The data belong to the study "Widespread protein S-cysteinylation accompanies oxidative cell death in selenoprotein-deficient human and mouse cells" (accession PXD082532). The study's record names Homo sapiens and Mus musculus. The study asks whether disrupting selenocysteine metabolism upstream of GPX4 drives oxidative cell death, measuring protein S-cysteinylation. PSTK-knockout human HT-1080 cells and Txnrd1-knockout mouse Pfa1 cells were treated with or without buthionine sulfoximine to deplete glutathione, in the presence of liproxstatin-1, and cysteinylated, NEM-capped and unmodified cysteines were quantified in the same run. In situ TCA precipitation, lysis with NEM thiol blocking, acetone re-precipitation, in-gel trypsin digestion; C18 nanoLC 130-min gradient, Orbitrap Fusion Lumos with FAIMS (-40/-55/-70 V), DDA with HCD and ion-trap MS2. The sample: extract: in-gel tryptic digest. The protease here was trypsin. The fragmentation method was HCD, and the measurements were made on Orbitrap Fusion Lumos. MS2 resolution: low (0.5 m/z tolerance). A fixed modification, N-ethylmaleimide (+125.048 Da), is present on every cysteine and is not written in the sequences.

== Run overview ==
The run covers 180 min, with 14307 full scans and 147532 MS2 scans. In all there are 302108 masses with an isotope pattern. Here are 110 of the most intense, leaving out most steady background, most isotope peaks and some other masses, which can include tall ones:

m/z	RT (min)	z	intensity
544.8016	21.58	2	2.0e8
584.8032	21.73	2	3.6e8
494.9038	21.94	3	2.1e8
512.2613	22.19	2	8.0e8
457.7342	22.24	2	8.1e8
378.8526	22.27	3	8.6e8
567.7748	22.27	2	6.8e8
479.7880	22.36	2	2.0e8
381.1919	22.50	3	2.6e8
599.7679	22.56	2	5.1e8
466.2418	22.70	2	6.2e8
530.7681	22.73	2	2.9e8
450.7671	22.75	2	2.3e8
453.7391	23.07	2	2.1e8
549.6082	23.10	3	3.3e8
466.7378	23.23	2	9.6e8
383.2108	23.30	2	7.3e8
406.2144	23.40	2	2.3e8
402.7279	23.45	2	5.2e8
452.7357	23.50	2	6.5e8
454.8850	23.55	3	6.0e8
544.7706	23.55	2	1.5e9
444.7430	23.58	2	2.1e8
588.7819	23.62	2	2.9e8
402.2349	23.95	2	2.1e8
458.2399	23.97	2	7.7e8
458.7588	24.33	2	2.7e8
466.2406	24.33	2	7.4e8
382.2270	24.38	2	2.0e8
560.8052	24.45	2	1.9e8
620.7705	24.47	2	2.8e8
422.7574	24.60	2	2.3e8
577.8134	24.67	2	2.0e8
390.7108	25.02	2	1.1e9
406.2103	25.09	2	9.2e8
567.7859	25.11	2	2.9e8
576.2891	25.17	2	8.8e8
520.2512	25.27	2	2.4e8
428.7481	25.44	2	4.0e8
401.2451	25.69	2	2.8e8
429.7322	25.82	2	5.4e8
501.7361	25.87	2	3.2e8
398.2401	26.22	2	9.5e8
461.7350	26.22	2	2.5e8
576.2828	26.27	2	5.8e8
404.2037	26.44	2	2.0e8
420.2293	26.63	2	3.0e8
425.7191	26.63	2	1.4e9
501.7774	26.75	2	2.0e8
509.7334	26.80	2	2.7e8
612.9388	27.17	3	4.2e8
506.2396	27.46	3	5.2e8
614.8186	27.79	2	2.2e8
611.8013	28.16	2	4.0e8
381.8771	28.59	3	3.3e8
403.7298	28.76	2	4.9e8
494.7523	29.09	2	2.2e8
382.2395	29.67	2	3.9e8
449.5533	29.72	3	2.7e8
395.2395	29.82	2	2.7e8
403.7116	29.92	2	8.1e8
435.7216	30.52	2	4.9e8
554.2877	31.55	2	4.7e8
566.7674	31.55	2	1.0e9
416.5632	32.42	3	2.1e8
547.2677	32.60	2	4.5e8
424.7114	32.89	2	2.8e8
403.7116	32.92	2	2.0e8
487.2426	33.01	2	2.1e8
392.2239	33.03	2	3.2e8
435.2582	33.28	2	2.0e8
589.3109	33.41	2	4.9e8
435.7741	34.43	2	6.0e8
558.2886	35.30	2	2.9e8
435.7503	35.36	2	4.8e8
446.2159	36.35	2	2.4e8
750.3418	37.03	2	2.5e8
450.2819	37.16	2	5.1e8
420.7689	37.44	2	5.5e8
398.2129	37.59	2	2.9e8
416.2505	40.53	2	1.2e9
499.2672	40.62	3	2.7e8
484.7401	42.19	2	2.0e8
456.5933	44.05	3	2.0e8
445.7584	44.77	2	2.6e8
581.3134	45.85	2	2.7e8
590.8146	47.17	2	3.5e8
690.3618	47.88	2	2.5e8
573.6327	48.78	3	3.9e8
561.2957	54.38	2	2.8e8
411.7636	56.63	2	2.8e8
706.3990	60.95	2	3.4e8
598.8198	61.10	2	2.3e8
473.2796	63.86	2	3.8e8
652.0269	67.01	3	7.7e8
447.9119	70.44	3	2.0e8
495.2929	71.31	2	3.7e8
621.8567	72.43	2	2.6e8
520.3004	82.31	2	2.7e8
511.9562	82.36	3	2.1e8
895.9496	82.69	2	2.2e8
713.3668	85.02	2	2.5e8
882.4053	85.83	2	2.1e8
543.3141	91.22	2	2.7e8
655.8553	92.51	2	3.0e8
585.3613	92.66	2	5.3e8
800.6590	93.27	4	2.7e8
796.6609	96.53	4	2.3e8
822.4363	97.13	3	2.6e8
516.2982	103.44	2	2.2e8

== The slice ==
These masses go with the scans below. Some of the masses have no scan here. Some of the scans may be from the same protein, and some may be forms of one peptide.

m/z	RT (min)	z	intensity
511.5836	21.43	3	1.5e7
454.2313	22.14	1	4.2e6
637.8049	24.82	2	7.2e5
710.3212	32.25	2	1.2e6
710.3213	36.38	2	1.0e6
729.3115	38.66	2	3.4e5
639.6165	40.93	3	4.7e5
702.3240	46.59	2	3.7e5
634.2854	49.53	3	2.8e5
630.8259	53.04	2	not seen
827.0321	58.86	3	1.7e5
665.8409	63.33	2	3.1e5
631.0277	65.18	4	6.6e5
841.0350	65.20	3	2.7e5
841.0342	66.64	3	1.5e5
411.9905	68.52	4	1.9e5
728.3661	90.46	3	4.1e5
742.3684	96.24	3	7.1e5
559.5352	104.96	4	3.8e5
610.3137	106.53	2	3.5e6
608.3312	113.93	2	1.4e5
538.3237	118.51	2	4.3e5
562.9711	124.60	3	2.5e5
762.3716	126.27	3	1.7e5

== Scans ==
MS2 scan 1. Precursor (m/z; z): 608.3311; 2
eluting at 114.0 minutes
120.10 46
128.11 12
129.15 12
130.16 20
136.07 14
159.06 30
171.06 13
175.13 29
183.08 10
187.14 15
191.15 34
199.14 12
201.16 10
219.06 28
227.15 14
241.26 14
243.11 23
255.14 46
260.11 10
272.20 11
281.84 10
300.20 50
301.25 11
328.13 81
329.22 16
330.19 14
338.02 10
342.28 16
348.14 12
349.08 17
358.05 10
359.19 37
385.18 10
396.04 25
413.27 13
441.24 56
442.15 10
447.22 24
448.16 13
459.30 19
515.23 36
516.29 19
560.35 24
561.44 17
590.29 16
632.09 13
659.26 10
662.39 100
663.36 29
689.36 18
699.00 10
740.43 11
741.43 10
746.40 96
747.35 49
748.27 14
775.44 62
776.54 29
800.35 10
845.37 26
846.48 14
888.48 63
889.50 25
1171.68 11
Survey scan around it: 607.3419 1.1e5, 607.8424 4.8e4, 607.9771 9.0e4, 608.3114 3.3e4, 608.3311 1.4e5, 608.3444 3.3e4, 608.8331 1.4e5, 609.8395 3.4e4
Sequence: CVLIFGVPSR
Est. probability: 99%
Close rivals: none found
From: Delta-aminolevulinic acid dehydratase (ALAD, P13716, Homo sapiens)
Ions assigned:
m/z 120.10: imm. F
m/z 175.13: y1
m/z 201.16: a1
m/z 300.20: a2
m/z 328.13: b2
m/z 359.19: y3
m/z 413.27: a3
m/z 441.24: b3
m/z 442.15: b3 isotope
m/z 515.23: y5
m/z 662.39: y6
m/z 663.36: y6 isotope
m/z 740.43: b6-H2O
m/z 775.44: y7
m/z 776.54: y7 isotope
m/z 888.48: y8
m/z 889.50: y8 isotope

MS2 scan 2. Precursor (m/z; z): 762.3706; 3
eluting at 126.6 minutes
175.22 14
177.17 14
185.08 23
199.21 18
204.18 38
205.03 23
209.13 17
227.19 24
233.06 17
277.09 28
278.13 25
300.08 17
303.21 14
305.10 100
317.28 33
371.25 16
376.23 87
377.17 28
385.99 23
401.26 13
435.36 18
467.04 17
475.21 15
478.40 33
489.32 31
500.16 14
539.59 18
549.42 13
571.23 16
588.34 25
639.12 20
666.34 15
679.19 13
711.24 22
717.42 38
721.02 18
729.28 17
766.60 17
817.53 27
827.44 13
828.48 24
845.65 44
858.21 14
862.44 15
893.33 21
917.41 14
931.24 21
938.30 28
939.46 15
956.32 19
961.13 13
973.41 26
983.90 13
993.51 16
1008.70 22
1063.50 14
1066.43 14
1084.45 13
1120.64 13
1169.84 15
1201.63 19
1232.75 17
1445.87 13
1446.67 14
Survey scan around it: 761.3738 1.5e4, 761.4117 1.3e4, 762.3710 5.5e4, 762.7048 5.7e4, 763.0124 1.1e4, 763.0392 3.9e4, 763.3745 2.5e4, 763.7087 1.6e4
Sequence: [+42.0106]-DFAIFGFDEDLQQEGTLLGK
Est. probability: 85%
Close rivals: other 15%
From: SUN domain-containing protein 2 (SUN2, Q9UH99, Homo sapiens)
Ions assigned:
m/z 204.18: y2
m/z 277.09: a2
m/z 305.10: b2
m/z 317.28: y3
m/z 376.23: b3
m/z 377.17: b3 isotope
m/z 478.40: b8++
m/z 489.32: b4
m/z 588.34: y6
m/z 666.34: y12++
m/z 717.42: y7
m/z 721.02: b12++
m/z 828.48: y8-NH3
m/z 845.65: y8
m/z 1066.43: b9-H2O
m/z 1084.45: b9
m/z 1201.63: y11
m/z 1445.87: y13
m/z 1446.67: y13 isotope

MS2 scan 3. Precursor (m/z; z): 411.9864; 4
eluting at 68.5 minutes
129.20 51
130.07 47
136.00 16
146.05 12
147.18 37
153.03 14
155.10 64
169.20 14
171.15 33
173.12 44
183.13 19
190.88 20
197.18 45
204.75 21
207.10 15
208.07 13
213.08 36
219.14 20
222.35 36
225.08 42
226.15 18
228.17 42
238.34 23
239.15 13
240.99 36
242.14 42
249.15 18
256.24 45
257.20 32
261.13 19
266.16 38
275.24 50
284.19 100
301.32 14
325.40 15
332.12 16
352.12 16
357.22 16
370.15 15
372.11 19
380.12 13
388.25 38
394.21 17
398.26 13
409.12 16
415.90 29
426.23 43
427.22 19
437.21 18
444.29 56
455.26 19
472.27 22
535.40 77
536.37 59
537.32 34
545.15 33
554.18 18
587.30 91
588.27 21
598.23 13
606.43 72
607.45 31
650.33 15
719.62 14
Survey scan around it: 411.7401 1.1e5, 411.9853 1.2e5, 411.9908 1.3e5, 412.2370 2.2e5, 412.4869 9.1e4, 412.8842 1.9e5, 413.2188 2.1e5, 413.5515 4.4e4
Sequence: IRTTETQVLVASAQK
Est. probability: 98%
Close rivals: none found
From: Histidine--tRNA ligase, cytoplasmic (HARS1, P12081, Homo sapiens)
Ions assigned:
m/z 147.18: y1
m/z 242.14: a2
m/z 275.24: y2
m/z 301.32: b5++
m/z 415.90: b7++
m/z 455.26: b4-NH3
m/z 472.27: b4 or y9++
m/z 587.30: y11++
m/z 650.33: b12++

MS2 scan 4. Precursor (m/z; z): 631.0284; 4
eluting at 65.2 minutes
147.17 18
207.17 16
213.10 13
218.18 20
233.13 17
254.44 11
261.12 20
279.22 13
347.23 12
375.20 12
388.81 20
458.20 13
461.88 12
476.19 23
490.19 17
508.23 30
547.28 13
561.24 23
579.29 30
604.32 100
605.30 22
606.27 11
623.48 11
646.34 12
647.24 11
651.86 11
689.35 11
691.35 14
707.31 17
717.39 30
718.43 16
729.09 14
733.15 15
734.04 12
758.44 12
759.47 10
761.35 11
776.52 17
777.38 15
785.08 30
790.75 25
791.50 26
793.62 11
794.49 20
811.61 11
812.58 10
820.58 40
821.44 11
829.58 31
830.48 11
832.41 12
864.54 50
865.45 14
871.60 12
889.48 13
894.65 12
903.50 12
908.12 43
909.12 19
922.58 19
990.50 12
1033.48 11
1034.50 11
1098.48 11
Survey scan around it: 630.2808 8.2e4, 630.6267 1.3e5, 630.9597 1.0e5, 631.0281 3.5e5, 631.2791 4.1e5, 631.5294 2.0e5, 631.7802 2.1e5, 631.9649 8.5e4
Sequence: [+42.0106]-VHNDAQSFDYDHDAFLGAEEAK
Est. probability: 85%
Close rivals: other 15%
From: Calumenin (CALU, O43852, Homo sapiens)
Ions assigned:
m/z 147.17: y1
m/z 218.18: y2
m/z 261.12: b2-H2O
m/z 279.22: b2
m/z 347.23: y3
m/z 375.20: b3-H2O
m/z 476.19: y4
m/z 490.19: b4-H2O
m/z 508.23: b4
m/z 547.28: y5
m/z 561.24: b5-H2O
m/z 579.29: b5
m/z 604.32: y6
m/z 605.30: y6 isotope
m/z 651.86: y12++
m/z 689.35: b6-H2O
m/z 707.31: b6
m/z 717.39: y7
m/z 718.43: y7 isotope
m/z 820.58: b14-H2O++
m/z 829.58: b14++
m/z 864.54: y8 or y15++
m/z 908.12: y16++
m/z 1033.48: y10-NH3

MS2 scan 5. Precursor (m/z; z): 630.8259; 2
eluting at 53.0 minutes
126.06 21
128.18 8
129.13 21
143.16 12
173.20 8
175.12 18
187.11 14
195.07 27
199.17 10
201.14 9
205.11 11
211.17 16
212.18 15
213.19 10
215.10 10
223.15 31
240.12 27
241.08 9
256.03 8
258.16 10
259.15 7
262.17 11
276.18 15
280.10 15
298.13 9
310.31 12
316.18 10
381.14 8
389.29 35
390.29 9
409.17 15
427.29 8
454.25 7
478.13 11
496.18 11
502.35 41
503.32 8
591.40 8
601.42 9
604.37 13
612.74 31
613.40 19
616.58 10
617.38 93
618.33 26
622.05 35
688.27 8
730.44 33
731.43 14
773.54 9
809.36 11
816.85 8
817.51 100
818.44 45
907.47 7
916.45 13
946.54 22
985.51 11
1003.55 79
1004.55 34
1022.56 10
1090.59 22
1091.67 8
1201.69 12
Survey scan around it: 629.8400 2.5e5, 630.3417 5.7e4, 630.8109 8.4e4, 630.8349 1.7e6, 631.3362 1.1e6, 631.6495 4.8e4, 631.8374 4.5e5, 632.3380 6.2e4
Sequence: [+42.0106]-QSGESIDIITR
Est. probability: 65%
Close rivals: other 35%
From: DNA damage-binding protein 1 (DDB1, Q16531, Homo sapiens), if the peptide is right
Ions assigned:
m/z 143.16: a1
m/z 175.12: y1
m/z 240.12: b2-H2O
m/z 258.16: b2
m/z 276.18: y2
m/z 298.13: b3-NH3
m/z 389.29: y3
m/z 390.29: y3 isotope
m/z 409.17: y7++
m/z 502.35: y4
m/z 503.32: y4 isotope
m/z 617.38: y5
m/z 618.33: y5 isotope
m/z 622.05: precursor-H2O++
m/z 730.44: y6
m/z 731.43: y6 isotope
m/z 817.51: y7
m/z 818.44: y7 isotope
m/z 946.54: y8
m/z 985.51: b9
m/z 1003.55: y9
m/z 1004.55: y9 isotope
m/z 1090.59: y10
m/z 1091.67: y10 isotope

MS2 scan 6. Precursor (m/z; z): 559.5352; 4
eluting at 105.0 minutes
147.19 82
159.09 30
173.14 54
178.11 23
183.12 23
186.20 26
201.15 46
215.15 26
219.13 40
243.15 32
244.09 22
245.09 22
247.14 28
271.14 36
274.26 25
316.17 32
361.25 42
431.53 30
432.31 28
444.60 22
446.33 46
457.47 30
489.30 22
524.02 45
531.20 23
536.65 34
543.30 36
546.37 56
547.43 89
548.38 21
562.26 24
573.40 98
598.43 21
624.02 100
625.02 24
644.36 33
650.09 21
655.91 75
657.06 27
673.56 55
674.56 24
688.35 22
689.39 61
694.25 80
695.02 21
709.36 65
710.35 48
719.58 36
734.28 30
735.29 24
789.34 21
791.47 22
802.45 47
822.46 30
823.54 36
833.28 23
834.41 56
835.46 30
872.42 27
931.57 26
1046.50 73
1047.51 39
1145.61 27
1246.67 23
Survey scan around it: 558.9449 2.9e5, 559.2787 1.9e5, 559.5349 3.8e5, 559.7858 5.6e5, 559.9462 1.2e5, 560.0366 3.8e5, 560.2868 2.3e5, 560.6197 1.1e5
Sequence: unidentified

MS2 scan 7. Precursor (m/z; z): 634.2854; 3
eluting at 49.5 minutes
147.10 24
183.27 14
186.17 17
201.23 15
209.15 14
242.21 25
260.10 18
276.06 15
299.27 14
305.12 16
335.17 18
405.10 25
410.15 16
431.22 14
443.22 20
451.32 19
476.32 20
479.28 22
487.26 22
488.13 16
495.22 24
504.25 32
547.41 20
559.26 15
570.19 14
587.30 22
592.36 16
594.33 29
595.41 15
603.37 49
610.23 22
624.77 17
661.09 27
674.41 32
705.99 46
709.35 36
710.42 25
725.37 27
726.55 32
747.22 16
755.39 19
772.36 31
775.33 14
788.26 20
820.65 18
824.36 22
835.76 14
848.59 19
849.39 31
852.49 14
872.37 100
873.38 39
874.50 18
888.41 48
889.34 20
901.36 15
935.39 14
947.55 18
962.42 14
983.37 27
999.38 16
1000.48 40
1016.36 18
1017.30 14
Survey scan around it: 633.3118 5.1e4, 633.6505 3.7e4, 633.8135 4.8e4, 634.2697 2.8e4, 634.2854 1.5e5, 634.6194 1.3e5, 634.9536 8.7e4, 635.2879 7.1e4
Sequence: M[+15.9949]QEVVANLQYDDGSGMK
Est. probability: 99%
Close rivals: none found
From: DNA damage-binding protein 1 (DDB1, Q16531, Homo sapiens)
Ions assigned:
m/z 147.10: y1
m/z 276.06: b2
m/z 335.17: y3
m/z 405.10: b3
m/z 451.32: b8++
m/z 476.32: a4
m/z 479.28: y5
m/z 487.26: b4-NH3
m/z 504.25: b4
m/z 594.33: y6
m/z 603.37: b5
m/z 674.41: b6
m/z 709.35: y7
m/z 872.37: y8
m/z 873.38: y8 isotope
m/z 1000.48: y9

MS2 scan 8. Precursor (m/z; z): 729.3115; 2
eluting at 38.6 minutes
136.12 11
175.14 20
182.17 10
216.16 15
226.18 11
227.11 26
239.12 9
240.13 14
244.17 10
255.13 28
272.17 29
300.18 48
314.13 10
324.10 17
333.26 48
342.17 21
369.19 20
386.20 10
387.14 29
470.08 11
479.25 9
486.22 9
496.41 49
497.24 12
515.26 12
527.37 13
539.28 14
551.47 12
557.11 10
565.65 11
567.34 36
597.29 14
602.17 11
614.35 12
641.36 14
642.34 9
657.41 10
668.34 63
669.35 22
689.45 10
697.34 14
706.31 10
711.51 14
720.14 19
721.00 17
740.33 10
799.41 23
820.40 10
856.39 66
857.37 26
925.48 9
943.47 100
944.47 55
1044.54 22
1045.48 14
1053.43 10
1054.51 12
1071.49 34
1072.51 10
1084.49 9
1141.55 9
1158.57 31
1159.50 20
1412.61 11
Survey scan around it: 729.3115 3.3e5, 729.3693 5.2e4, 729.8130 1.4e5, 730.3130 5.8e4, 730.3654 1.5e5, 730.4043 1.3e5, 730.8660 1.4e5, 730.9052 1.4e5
Sequence: CASQSGMTAYGTR
Est. probability: 99%
Close rivals: none found
From: Calponin-2 (CNN2, Q99439, Homo sapiens)
Ions assigned:
m/z 136.12: imm. Y
m/z 175.14: y1
m/z 272.17: a2
m/z 300.18: b2
m/z 333.26: y3
m/z 369.19: b3-H2O
m/z 387.14: b3
m/z 479.25: y4-NH3
m/z 496.41: y4
m/z 515.26: b4
m/z 567.34: y5
m/z 602.17: b5
m/z 641.36: b6-H2O
m/z 668.34: y6
m/z 669.35: y6 isotope
m/z 799.41: y7
m/z 856.39: y8
m/z 857.37: y8 isotope
m/z 925.48: y9-H2O
m/z 943.47: y9
m/z 944.47: y9 isotope
m/z 1054.51: y10-NH3
m/z 1071.49: y10
m/z 1072.51: y10 isotope
m/z 1141.55: y11-NH3
m/z 1158.57: y11
m/z 1159.50: y11 isotope

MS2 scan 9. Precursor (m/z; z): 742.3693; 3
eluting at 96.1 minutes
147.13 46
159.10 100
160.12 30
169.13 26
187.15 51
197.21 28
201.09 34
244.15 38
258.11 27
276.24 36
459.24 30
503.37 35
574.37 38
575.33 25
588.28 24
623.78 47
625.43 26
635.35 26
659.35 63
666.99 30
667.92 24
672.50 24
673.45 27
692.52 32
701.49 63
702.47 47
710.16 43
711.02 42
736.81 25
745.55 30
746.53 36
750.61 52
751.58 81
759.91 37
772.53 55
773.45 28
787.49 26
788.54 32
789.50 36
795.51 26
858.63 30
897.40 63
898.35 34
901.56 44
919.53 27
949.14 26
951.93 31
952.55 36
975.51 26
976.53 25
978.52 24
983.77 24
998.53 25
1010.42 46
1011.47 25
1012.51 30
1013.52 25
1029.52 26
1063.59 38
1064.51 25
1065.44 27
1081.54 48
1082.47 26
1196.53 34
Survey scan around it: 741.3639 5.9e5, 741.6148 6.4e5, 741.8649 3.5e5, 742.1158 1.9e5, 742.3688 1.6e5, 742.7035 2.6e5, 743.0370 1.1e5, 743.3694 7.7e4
Sequence: [+42.0106]-EDVRPEEIADQELAEALQK
Est. probability: 55%
Close rivals: other 45%
From: Protein DDI1 homolog 2 (DDI2, Q5TDH0, Homo sapiens), if the peptide is right
Ions assigned:
m/z 147.13: y1
m/z 258.11: y2-NH3
m/z 459.24: y4
m/z 588.28: y5
m/z 659.35: y6
m/z 772.53: y7
m/z 773.45: y7 isotope
m/z 897.40: b7
m/z 898.35: b7 isotope
m/z 901.56: y8
m/z 919.53: b16++
m/z 1010.42: b8
m/z 1011.47: b8 isotope
m/z 1012.51: y9-NH3
m/z 1029.52: y9
m/z 1081.54: b9
m/z 1082.47: b9 isotope
m/z 1196.53: b10

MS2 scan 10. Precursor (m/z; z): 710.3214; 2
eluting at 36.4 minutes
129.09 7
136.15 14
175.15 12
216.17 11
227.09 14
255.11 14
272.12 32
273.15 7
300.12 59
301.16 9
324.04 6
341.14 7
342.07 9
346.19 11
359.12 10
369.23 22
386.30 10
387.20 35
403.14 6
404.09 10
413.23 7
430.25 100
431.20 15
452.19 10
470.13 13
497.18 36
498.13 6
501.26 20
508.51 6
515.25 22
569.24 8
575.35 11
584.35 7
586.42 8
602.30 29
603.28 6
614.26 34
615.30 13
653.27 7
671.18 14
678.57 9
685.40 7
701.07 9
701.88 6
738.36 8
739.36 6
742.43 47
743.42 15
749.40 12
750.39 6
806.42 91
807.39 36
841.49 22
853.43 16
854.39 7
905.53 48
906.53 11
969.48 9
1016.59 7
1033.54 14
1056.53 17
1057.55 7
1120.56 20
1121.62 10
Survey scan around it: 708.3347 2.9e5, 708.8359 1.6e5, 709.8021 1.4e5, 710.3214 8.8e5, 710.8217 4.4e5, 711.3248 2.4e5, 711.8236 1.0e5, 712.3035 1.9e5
Sequence: CASQVGM[+15.9949]TAPGTR
Est. probability: 99%
Close rivals: none found
From: Calponin-2 (CNN2, Q99439, Homo sapiens)
Ions assigned:
m/z 175.15: y1
m/z 272.12: a2
m/z 300.12: b2
m/z 359.12: a3
m/z 369.23: b3-H2O
m/z 387.20: b3
m/z 413.23: y4-NH3
m/z 430.25: y4
m/z 431.20: y4 isotope
m/z 497.18: b4-H2O
m/z 501.26: y5
m/z 515.25: b4
m/z 584.35: y6-H2O
m/z 586.42: a5
m/z 602.30: y6
m/z 603.28: y6 isotope
m/z 614.26: b5
m/z 615.30: b5 isotope
m/z 653.27: b6-H2O
m/z 671.18: b6
m/z 749.40: y7
m/z 750.39: y7 isotope
m/z 806.42: y8
m/z 807.39: y8 isotope
m/z 905.53: y9
m/z 906.53: y9 isotope
m/z 1016.59: y10-NH3
m/z 1033.54: y10
m/z 1120.56: y11
m/z 1121.62: y11 isotope

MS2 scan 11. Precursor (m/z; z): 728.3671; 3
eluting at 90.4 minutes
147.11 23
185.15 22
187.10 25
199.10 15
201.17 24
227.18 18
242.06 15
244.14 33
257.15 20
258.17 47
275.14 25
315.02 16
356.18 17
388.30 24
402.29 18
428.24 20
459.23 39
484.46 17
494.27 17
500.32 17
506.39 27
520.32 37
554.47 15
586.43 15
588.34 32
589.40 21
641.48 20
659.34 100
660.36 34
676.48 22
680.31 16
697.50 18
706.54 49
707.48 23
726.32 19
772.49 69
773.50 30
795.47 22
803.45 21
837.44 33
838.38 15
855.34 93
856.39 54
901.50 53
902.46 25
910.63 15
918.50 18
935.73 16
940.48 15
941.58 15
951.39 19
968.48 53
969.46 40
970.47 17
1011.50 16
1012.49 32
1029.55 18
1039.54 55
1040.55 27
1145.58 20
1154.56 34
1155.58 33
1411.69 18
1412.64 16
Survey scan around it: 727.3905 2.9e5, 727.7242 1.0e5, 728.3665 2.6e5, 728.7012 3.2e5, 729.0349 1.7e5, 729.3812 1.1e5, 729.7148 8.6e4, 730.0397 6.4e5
Sequence: EDVRPEEIADQELAEALQK
Est. probability: 99%
Close rivals: none found
From: Protein DDI1 homolog 2 (DDI2, Q5TDH0, Homo sapiens)
Ions assigned:
m/z 147.11: y1
m/z 257.15: y2-H2O
m/z 258.17: y2-NH3
m/z 275.14: y2
m/z 388.30: y3
m/z 428.24: b7++
m/z 459.23: y4
m/z 500.32: b4
m/z 506.39: y9-H2O++
m/z 520.32: b9++
m/z 588.34: y5
m/z 659.34: y6
m/z 660.36: y6 isotope
m/z 697.50: b12-H2O++
m/z 706.54: b12++
m/z 726.32: b6
m/z 772.49: y7
m/z 773.50: y7 isotope
m/z 837.44: b7-H2O
m/z 855.34: b7
m/z 856.39: b7 isotope
m/z 901.50: y8
m/z 902.46: y8 isotope
m/z 940.48: a8
m/z 951.39: b8-NH3
m/z 968.48: b8
m/z 969.46: b8 isotope
m/z 1011.50: y9-H2O or a9
m/z 1029.55: y9
m/z 1039.54: b9
m/z 1040.55: b9 isotope
m/z 1154.56: b10
m/z 1411.69: b12
m/z 1412.64: b12 isotope

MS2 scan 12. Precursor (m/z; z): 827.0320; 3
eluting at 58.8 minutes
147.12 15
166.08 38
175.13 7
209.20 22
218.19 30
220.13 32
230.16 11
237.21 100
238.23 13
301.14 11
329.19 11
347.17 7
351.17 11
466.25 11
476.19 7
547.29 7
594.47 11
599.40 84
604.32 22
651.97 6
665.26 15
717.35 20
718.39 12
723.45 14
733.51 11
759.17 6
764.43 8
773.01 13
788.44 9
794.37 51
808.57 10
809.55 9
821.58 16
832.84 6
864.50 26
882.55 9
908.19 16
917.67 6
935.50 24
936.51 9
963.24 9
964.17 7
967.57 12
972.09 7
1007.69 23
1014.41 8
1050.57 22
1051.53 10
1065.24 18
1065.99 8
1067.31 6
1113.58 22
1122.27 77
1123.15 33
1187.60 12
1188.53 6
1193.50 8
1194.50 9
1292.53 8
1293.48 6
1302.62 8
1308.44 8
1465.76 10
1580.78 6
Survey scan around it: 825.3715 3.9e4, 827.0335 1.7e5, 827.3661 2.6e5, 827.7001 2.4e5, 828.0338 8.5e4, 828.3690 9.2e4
Against scan 4, the neutral mass is about 42.01 Da lighter. Recurring here: scan 4's y2, y3, y4, y5, y6, y7, y12++ and y16++. Moved by the same mass, divided by the ion's charge: that scan's b2 to 237.21, b4 to 466.25, b6 to 665.26, b14++ to 808.57.
Sequence: VHNDAQSFDYDHDAFLGAEEAK
Est. probability: 99%
Close rivals: none found
From: Calumenin (CALU, O43852, Homo sapiens)
Ions assigned:
m/z 147.12: y1
m/z 209.20: a2
m/z 218.19: y2
m/z 237.21: b2
m/z 329.19: y3-H2O
m/z 347.17: y3
m/z 351.17: b3
m/z 466.25: b4
m/z 476.19: y4
m/z 547.29: y5
m/z 594.47: y11++
m/z 604.32: y6
m/z 651.97: y12++
m/z 665.26: b6
m/z 717.35: y7
m/z 718.39: y7 isotope
m/z 733.51: y13++
m/z 773.01: b13++
m/z 794.37: y21+++
m/z 808.57: b14++
m/z 864.50: y8
m/z 908.19: y16++
m/z 935.50: y9
m/z 936.51: y9 isotope
m/z 972.09: y17++
m/z 1007.69: y18++
m/z 1014.41: b9
m/z 1050.57: y10
m/z 1051.53: y10 isotope
m/z 1065.24: y19++
m/z 1067.31: b19++
m/z 1122.27: y20++
m/z 1187.60: y11
m/z 1188.53: y11 isotope
m/z 1292.53: b11
m/z 1293.48: b11 isotope
m/z 1302.62: y12
m/z 1465.76: y13
m/z 1580.78: y14

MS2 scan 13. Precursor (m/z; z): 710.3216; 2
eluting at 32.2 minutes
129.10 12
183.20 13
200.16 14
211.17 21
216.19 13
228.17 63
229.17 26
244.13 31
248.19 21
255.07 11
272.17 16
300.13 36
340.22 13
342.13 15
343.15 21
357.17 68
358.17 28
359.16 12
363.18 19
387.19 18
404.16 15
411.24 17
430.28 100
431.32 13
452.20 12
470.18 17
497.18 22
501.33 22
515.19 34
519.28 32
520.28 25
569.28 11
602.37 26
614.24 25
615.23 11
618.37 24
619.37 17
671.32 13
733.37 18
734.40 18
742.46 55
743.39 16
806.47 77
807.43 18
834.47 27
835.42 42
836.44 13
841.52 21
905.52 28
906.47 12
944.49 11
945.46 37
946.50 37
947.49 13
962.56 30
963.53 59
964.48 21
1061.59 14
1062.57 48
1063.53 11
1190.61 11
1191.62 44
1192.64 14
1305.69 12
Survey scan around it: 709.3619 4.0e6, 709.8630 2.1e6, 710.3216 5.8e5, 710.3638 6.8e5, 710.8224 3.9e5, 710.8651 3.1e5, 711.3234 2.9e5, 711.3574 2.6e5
The same precursor as scan 10, but 4 min earlier. Shared peaks include that scan's b4, b5, b6, y4, y5, y6, y8 and y9.
Sequence: CASQVGM[+15.9949]TAPGTR
Est. probability: 99%
Close rivals: none found
From: Calponin-2 (CNN2, Q99439, Homo sapiens)
Ions assigned:
m/z 272.17: a2
m/z 300.13: b2
m/z 387.19: b3
m/z 430.28: y4
m/z 431.32: y4 isotope
m/z 497.18: b4-H2O
m/z 501.33: y5
m/z 515.19: b4
m/z 602.37: y6
m/z 614.24: b5
m/z 615.23: b5 isotope
m/z 671.32: b6
m/z 806.47: y8
m/z 807.43: y8 isotope
m/z 905.52: y9
m/z 906.47: y9 isotope
m/z 1191.62: y12
m/z 1192.64: y12 isotope

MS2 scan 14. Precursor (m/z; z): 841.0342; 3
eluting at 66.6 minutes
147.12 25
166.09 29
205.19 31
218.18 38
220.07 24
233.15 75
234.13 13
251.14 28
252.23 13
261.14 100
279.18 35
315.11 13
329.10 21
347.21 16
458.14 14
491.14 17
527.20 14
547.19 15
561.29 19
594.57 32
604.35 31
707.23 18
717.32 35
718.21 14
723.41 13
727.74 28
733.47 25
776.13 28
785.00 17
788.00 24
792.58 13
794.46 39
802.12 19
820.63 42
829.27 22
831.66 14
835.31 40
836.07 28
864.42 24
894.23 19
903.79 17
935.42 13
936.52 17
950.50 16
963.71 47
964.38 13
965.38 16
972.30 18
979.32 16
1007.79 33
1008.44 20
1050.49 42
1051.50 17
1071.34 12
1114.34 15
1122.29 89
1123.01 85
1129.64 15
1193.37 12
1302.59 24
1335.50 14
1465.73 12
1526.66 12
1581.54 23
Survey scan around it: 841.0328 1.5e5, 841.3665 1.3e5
The same neutral mass as scan 4, in a different charge state. The peaks in common include scan 4's b6, b14++, y1, y2, y3, y5, y6 and y7.
Sequence: [+42.0106]-VHNDAQSFDYDHDAFLGAEEAK
Est. probability: 85%
Close rivals: other 15%
From: Calumenin (CALU, O43852, Homo sapiens)
Ions assigned:
m/z 147.12: y1
m/z 218.18: y2
m/z 251.14: a2
m/z 261.14: b2-H2O
m/z 279.18: b2
m/z 329.10: y3-H2O
m/z 347.21: y3
m/z 458.14: y4-H2O
m/z 491.14: b4-NH3
m/z 547.19: y5
m/z 561.29: b5-H2O
m/z 594.57: y11++
m/z 604.35: y6
m/z 707.23: b6
m/z 717.32: y7
m/z 718.21: y7 isotope
m/z 733.47: y13++
m/z 785.00: b13-H2O++
m/z 792.58: b21+++
m/z 829.27: b14++
m/z 835.31: precursor-H2O+++
m/z 864.42: y8
m/z 935.42: y9
m/z 950.50: b16-H2O++
m/z 972.30: y17++
m/z 1007.79: y18++
m/z 1050.49: y10
m/z 1051.50: y10 isotope
m/z 1122.29: y20++
m/z 1302.59: y12
m/z 1465.73: y13

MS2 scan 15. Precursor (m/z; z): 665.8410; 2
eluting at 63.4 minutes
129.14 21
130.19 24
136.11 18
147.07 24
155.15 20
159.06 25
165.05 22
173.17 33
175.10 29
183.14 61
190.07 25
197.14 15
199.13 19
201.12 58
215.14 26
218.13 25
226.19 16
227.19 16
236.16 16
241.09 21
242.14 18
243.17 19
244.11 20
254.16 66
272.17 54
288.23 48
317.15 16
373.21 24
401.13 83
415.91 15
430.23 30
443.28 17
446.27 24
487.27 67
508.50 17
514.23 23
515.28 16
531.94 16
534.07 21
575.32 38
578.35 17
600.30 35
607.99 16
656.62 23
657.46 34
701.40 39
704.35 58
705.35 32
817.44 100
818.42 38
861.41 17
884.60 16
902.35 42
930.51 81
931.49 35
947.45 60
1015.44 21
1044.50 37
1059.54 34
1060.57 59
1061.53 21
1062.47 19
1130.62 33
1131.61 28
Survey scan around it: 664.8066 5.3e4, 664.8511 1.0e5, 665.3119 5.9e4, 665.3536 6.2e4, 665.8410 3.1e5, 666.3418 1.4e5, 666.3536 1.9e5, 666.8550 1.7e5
Sequence: [+42.0106]-ASAELIEEEVAK
Est. probability: 85%
Close rivals: other 15%
From: Histidine--tRNA ligase, cytoplasmic (HARS1, P12081, Homo sapiens)
Ions assigned:
m/z 129.14: y1-H2O
m/z 130.19: y1-NH3
m/z 147.07: y1
m/z 173.17: a2
m/z 183.14: b2-H2O
m/z 201.12: b2
m/z 218.13: y2
m/z 244.11: a3
m/z 254.16: b3-H2O
m/z 272.17: b3
m/z 317.15: y3
m/z 373.21: a4
m/z 401.13: b4
m/z 446.27: y4
m/z 514.23: b5
m/z 575.32: y5
m/z 704.35: y6
m/z 705.35: y6 isotope
m/z 817.44: y7
m/z 818.42: y7 isotope
m/z 930.51: y8
m/z 931.49: y8 isotope
m/z 1059.54: y9
m/z 1130.62: y10
m/z 1131.61: y10 isotope

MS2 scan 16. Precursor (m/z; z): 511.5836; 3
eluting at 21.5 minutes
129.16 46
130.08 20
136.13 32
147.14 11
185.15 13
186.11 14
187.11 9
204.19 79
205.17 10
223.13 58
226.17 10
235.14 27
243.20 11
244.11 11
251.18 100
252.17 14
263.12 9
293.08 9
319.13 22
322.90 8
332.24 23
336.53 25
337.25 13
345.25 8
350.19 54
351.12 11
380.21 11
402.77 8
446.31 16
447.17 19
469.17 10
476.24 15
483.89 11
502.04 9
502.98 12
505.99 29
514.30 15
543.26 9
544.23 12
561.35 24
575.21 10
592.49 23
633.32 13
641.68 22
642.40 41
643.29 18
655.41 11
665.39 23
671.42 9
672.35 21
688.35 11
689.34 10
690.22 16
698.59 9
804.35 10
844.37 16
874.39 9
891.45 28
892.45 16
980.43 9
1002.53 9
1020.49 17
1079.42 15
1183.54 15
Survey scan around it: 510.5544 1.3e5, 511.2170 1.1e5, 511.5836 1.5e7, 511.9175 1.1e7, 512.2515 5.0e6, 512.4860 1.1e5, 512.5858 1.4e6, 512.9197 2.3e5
Sequence: HLVYESDQNKDGK
Est. probability: 99%
Close rivals: none found
From: Calumenin (CALU, O43852, Homo sapiens)
Ions assigned:
m/z 129.16: y1-H2O
m/z 136.13: imm. Y
m/z 147.14: y1
m/z 186.11: y2-H2O
m/z 204.19: y2
m/z 223.13: a2
m/z 251.18: b2
m/z 319.13: y3
m/z 332.24: b3-H2O
m/z 345.25: y6++
m/z 350.19: b3
m/z 351.12: b3 isotope
m/z 402.77: y7++
m/z 446.31: y8++
m/z 447.17: y4
m/z 544.23: b9++ or y5-NH3
m/z 561.35: y5
m/z 592.49: y10++
m/z 641.68: y11++
m/z 665.39: b11++
m/z 671.42: y6-H2O
m/z 672.35: y6-NH3
m/z 698.59: y12++
m/z 804.35: y7
m/z 844.37: b7
m/z 874.39: y8-NH3
m/z 891.45: y8
m/z 892.45: y8 isotope
m/z 1020.49: y9
m/z 1183.54: y10

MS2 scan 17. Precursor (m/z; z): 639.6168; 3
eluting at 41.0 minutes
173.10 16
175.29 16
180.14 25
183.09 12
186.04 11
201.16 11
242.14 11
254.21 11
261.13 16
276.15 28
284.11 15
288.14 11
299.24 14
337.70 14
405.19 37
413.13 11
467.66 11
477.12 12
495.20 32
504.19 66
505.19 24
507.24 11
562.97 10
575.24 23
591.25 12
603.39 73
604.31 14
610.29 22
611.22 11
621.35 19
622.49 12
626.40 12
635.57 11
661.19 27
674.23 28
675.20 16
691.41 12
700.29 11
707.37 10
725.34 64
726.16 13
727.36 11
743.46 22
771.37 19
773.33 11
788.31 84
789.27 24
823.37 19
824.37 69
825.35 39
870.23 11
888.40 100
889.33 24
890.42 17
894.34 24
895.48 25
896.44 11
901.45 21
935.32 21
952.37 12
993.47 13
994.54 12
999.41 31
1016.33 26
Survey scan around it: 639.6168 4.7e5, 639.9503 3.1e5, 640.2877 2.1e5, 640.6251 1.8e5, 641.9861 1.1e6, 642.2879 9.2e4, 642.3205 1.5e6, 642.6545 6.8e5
Relative to scan 7, this peptide measures about 15.99 Da heavier. Recurring here: scan 7's b2, b3, b4 and b5. Shifted by that mass: that scan's y5 to 495.20, y6 to 610.29, y7 to 725.34, y8 to 888.40, y9 to 1016.33.
Sequence: M[+15.9949]QEVVANLQYDDGSGM[+15.9949]K
Est. probability: 99%
Close rivals: none found
From: DNA damage-binding protein 1 (DDB1, Q16531, Homo sapiens)
Ions assigned:
m/z 276.15: b2
m/z 405.19: b3
m/z 495.20: y5
m/z 504.19: b4
m/z 505.19: b4 isotope
m/z 603.39: b5
m/z 604.31: b5 isotope
m/z 610.29: y6
m/z 611.22: y6 isotope
m/z 707.37: y13++ or y7-H2O
m/z 725.34: y7
m/z 726.16: y7 isotope
m/z 771.37: b7-NH3
m/z 788.31: b7
m/z 789.27: b7 isotope
m/z 888.40: y8
m/z 889.33: y8 isotope
m/z 901.45: b8
m/z 999.41: y9-NH3
m/z 1016.33: y9

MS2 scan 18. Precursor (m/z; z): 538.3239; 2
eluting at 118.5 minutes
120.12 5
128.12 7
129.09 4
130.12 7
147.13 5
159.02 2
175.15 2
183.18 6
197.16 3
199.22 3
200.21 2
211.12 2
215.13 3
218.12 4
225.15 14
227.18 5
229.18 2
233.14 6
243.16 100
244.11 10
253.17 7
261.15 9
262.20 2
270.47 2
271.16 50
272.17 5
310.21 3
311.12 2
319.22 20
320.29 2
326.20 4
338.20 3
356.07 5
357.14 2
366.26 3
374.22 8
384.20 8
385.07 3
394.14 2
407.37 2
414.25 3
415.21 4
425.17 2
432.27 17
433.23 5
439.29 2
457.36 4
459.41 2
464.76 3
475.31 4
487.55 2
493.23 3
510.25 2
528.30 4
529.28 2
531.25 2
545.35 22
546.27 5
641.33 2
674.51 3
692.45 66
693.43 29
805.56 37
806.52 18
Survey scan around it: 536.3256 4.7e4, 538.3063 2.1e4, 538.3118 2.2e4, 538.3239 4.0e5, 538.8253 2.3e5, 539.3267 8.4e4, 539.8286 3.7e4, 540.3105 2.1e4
Sequence: [+42.0106]-DLLFILTAK
Est. probability: 75%
Close rivals: other 25%
From: DNA damage-binding protein 1 (DDB1, Q16531, Homo sapiens), if the peptide is right
Ions assigned:
m/z 120.12: imm. F
m/z 147.13: y1
m/z 218.12: y2
m/z 243.16: a2
m/z 253.17: b2-H2O
m/z 271.16: b2
m/z 319.22: y3
m/z 366.26: b3-H2O
m/z 384.20: b3
m/z 385.07: b3 isotope
m/z 414.25: y4-H2O
m/z 432.27: y4
m/z 433.23: y4 isotope
m/z 528.30: y5-NH3
m/z 529.28: y5-NH3 isotope
m/z 531.25: b4
m/z 545.35: y5
m/z 546.27: y5 isotope
m/z 674.51: y6-H2O
m/z 692.45: y6
m/z 693.43: y6 isotope
m/z 805.56: y7
m/z 806.52: y7 isotope

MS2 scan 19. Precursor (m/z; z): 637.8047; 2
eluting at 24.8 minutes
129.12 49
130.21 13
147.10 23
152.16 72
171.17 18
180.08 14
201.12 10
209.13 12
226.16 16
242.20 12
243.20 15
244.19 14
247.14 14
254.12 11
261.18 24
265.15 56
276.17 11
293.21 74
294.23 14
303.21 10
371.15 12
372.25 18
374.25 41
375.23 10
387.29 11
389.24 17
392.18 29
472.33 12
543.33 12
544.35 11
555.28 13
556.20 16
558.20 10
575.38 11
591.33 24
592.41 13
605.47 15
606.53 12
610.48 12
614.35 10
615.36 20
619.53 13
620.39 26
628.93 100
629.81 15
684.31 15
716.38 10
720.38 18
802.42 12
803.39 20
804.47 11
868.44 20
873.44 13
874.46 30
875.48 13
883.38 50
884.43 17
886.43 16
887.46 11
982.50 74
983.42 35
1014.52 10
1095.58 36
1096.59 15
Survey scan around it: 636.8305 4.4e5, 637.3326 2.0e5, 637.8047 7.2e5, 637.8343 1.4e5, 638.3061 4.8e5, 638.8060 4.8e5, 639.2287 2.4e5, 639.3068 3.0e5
Sequence: [+42.0106]-HLVYESDQNK
Est. probability: 80%
Close rivals: other 20%
From: Calumenin (CALU, O43852, Homo sapiens), if the peptide is right
Ions assigned:
m/z 129.12: y1-H2O
m/z 147.10: y1
m/z 152.16: a1
m/z 180.08: b1
m/z 243.20: y2-H2O
m/z 261.18: y2
m/z 265.15: a2
m/z 293.21: b2
m/z 371.15: y3-H2O
m/z 372.25: y3-NH3
m/z 374.25: b3-H2O
m/z 375.23: b3-H2O isotope
m/z 389.24: y3
m/z 392.18: b3
m/z 555.28: b4
m/z 591.33: y5
m/z 628.93: precursor-H2O++
m/z 684.31: b5
m/z 720.38: y6
m/z 868.44: b7-H2O
m/z 883.38: y7
m/z 884.43: y7 isotope
m/z 886.43: b7
m/z 887.46: b7 isotope
m/z 982.50: y8
m/z 983.42: y8 isotope
m/z 1014.52: b8
m/z 1095.58: y9
m/z 1096.59: y9 isotope

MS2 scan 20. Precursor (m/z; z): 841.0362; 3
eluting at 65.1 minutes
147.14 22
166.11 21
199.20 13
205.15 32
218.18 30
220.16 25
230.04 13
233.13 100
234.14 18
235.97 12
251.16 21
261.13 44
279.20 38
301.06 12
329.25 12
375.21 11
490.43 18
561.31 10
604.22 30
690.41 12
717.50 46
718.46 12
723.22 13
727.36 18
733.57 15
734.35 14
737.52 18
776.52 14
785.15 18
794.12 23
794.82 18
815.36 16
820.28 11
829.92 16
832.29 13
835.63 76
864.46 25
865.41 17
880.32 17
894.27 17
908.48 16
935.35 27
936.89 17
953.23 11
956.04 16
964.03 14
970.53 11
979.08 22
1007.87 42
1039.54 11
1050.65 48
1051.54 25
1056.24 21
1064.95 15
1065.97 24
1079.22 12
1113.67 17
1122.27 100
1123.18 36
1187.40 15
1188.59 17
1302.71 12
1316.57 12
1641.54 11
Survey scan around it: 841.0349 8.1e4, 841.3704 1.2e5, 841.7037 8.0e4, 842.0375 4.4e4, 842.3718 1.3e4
The same neutral mass as scan 4, at another charge and at about the same time. The peaks in common include scan 4's b2, y1, y2, y6 and y7.
Sequence: [+42.0106]-VHNDAQSFDYDHDAFLGAEEAK
Est. probability: 70%
Close rivals: other 30%
From: Calumenin (CALU, O43852, Homo sapiens), if the peptide is right
Ions assigned:
m/z 147.14: y1
m/z 218.18: y2
m/z 251.16: a2
m/z 261.13: b2-H2O
m/z 279.20: b2
m/z 329.25: y3-H2O
m/z 375.21: b3-H2O
m/z 561.31: b5-H2O
m/z 604.22: y6
m/z 717.50: y7
m/z 718.46: y7 isotope
m/z 727.36: b12-H2O++
m/z 733.57: y13++
m/z 864.46: y8 or y15++
m/z 935.35: y9
m/z 979.08: b17-H2O++
m/z 1007.87: y18++
m/z 1050.65: y10
m/z 1051.54: y10 isotope
m/z 1064.95: y19++
m/z 1079.22: b19-H2O++
m/z 1122.27: y20++
m/z 1187.40: y11
m/z 1302.71: y12
m/z 1316.57: b11-H2O

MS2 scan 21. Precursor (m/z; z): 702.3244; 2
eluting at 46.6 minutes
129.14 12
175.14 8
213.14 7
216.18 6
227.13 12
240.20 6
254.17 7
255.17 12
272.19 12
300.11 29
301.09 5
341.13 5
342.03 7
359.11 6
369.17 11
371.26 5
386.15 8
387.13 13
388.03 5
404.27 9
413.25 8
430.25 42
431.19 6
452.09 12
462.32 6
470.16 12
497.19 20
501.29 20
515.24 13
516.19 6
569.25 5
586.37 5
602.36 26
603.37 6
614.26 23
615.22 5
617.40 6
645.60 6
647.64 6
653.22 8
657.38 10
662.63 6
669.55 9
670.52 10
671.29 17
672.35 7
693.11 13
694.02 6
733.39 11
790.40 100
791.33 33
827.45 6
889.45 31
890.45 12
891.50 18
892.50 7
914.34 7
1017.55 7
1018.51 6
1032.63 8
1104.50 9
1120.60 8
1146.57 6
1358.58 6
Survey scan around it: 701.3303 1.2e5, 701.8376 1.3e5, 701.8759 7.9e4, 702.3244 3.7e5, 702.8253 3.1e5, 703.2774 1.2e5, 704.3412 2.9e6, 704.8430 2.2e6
Relative to scan 10, this peptide measures about 15.99 Da lighter. Shared peaks include scan 10's b3, b4, b5, b6, y1, y4, y5 and y6. Moved by the same mass: that scan's y7 to 733.39, y8 to 790.40, y9 to 889.45, y10 to 1017.55, y11 to 1104.50.
Sequence: CASQVGMTAPGTR
Est. probability: 99%
Close rivals: none found
From: Calponin-2 (CNN2, Q99439, Homo sapiens)
Ions assigned:
m/z 175.14: y1
m/z 272.19: a2
m/z 300.11: b2
m/z 359.11: a3
m/z 369.17: b3-H2O
m/z 387.13: b3
m/z 413.25: y4-NH3
m/z 430.25: y4
m/z 431.19: y4 isotope
m/z 497.19: b4-H2O
m/z 501.29: y5
m/z 515.24: b4
m/z 586.37: a5
m/z 602.36: y6
m/z 603.37: y6 isotope
m/z 614.26: b5
m/z 615.22: b5 isotope
m/z 653.22: b6-H2O
m/z 671.29: b6
m/z 672.35: b6 isotope
m/z 693.11: precursor-H2O++
m/z 733.39: y7
m/z 790.40: y8
m/z 791.33: y8 isotope
m/z 889.45: y9
m/z 890.45: y9 isotope
m/z 1017.55: y10
m/z 1104.50: y11

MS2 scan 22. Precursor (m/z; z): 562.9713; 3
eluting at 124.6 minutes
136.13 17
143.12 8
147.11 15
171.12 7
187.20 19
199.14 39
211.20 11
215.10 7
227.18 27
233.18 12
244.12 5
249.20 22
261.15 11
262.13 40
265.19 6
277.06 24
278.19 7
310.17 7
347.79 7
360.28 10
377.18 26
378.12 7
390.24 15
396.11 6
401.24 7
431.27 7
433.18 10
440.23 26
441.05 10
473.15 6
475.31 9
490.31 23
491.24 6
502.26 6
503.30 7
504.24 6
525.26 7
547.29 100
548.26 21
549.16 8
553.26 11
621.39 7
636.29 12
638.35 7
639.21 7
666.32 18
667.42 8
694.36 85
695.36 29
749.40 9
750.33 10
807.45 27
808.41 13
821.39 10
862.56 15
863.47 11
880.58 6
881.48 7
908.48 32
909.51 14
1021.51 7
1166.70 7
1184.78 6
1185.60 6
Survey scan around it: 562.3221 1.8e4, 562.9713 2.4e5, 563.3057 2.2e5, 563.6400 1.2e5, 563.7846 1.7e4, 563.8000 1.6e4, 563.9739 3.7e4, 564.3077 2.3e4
Sequence: LLFEYLTLFGIDDK
Est. probability: 99%
Close rivals: none found
From: Histidine--tRNA ligase, cytoplasmic (HARS1, P12081, Homo sapiens)
Ions assigned:
m/z 136.13: imm. Y
m/z 147.11: y1
m/z 199.14: a2
m/z 227.18: b2
m/z 244.12: y2-H2O
m/z 262.13: y2
m/z 347.79: y6++
m/z 377.18: y3
m/z 378.12: y3 isotope
m/z 390.24: b6++
m/z 473.15: y4-NH3
m/z 475.31: a4
m/z 490.31: y4
m/z 491.24: y4 isotope
m/z 502.26: y9-H2O++
m/z 503.30: b4
m/z 547.29: y5
m/z 548.26: y5 isotope
m/z 638.35: a5
m/z 666.32: b5
m/z 667.42: b5 isotope
m/z 694.36: y6
m/z 695.36: y6 isotope
m/z 807.45: y7
m/z 808.41: y7 isotope
m/z 880.58: b7
m/z 908.48: y8
m/z 909.51: y8 isotope
m/z 1021.51: y9
m/z 1166.70: y10-H2O
m/z 1184.78: y10

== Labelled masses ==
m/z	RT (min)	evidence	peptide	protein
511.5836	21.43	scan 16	HLVYESDQNKDGK	CALU
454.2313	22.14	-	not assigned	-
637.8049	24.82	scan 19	[+42.0106]-HLVYESDQNK (uncertain)	CALU, if the peptide is right
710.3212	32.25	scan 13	CASQVGM[+15.9949]TAPGTR	CNN2
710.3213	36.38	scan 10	CASQVGM[+15.9949]TAPGTR	CNN2
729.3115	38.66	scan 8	CASQSGMTAYGTR	CNN2
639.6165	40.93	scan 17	M[+15.9949]QEVVANLQYDDGSGM[+15.9949]K	DDB1
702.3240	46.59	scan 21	CASQVGMTAPGTR	CNN2
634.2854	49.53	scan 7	M[+15.9949]QEVVANLQYDDGSGMK	DDB1
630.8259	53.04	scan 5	[+42.0106]-QSGESIDIITR (uncertain)	DDB1, if the peptide is right
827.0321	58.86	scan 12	VHNDAQSFDYDHDAFLGAEEAK	CALU
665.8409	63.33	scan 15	[+42.0106]-ASAELIEEEVAK	HARS1
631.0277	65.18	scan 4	[+42.0106]-VHNDAQSFDYDHDAFLGAEEAK	CALU
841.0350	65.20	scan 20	[+42.0106]-VHNDAQSFDYDHDAFLGAEEAK (uncertain)	CALU, if the peptide is right
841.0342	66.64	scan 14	[+42.0106]-VHNDAQSFDYDHDAFLGAEEAK	CALU
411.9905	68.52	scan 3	IRTTETQVLVASAQK	HARS1
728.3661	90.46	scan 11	EDVRPEEIADQELAEALQK	DDI2
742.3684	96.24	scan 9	[+42.0106]-EDVRPEEIADQELAEALQK (uncertain)	DDI2, if the peptide is right
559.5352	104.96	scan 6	not assigned	-
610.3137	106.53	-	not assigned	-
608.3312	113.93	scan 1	CVLIFGVPSR	ALAD
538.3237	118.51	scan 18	[+42.0106]-DLLFILTAK (uncertain)	DDB1, if the peptide is right
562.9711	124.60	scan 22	LLFEYLTLFGIDDK	HARS1
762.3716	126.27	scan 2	[+42.0106]-DFAIFGFDEDLQQEGTLLGK	SUN2

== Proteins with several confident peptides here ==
- Scans 3, 15 and 22: 3 peptides of Histidine--tRNA ligase, cytoplasmic (HARS1, P12081, Homo sapiens). These scans cover residues 26-37, 304-317 and 404-418 of its 509 residues.
- Scans 4, 12, 14 and 16: 2 peptides of Calumenin (CALU, O43852, Homo sapiens). These scans cover residues 38-59 and 272-284 of its 315 residues. Scans 19 and 20 may belong here too.
- Scans 8, 10, 13 and 21: 2 peptides of Calponin-2 (CNN2, Q99439, Homo sapiens). These scans cover residues 175-187 and 215-227 of its 309 residues.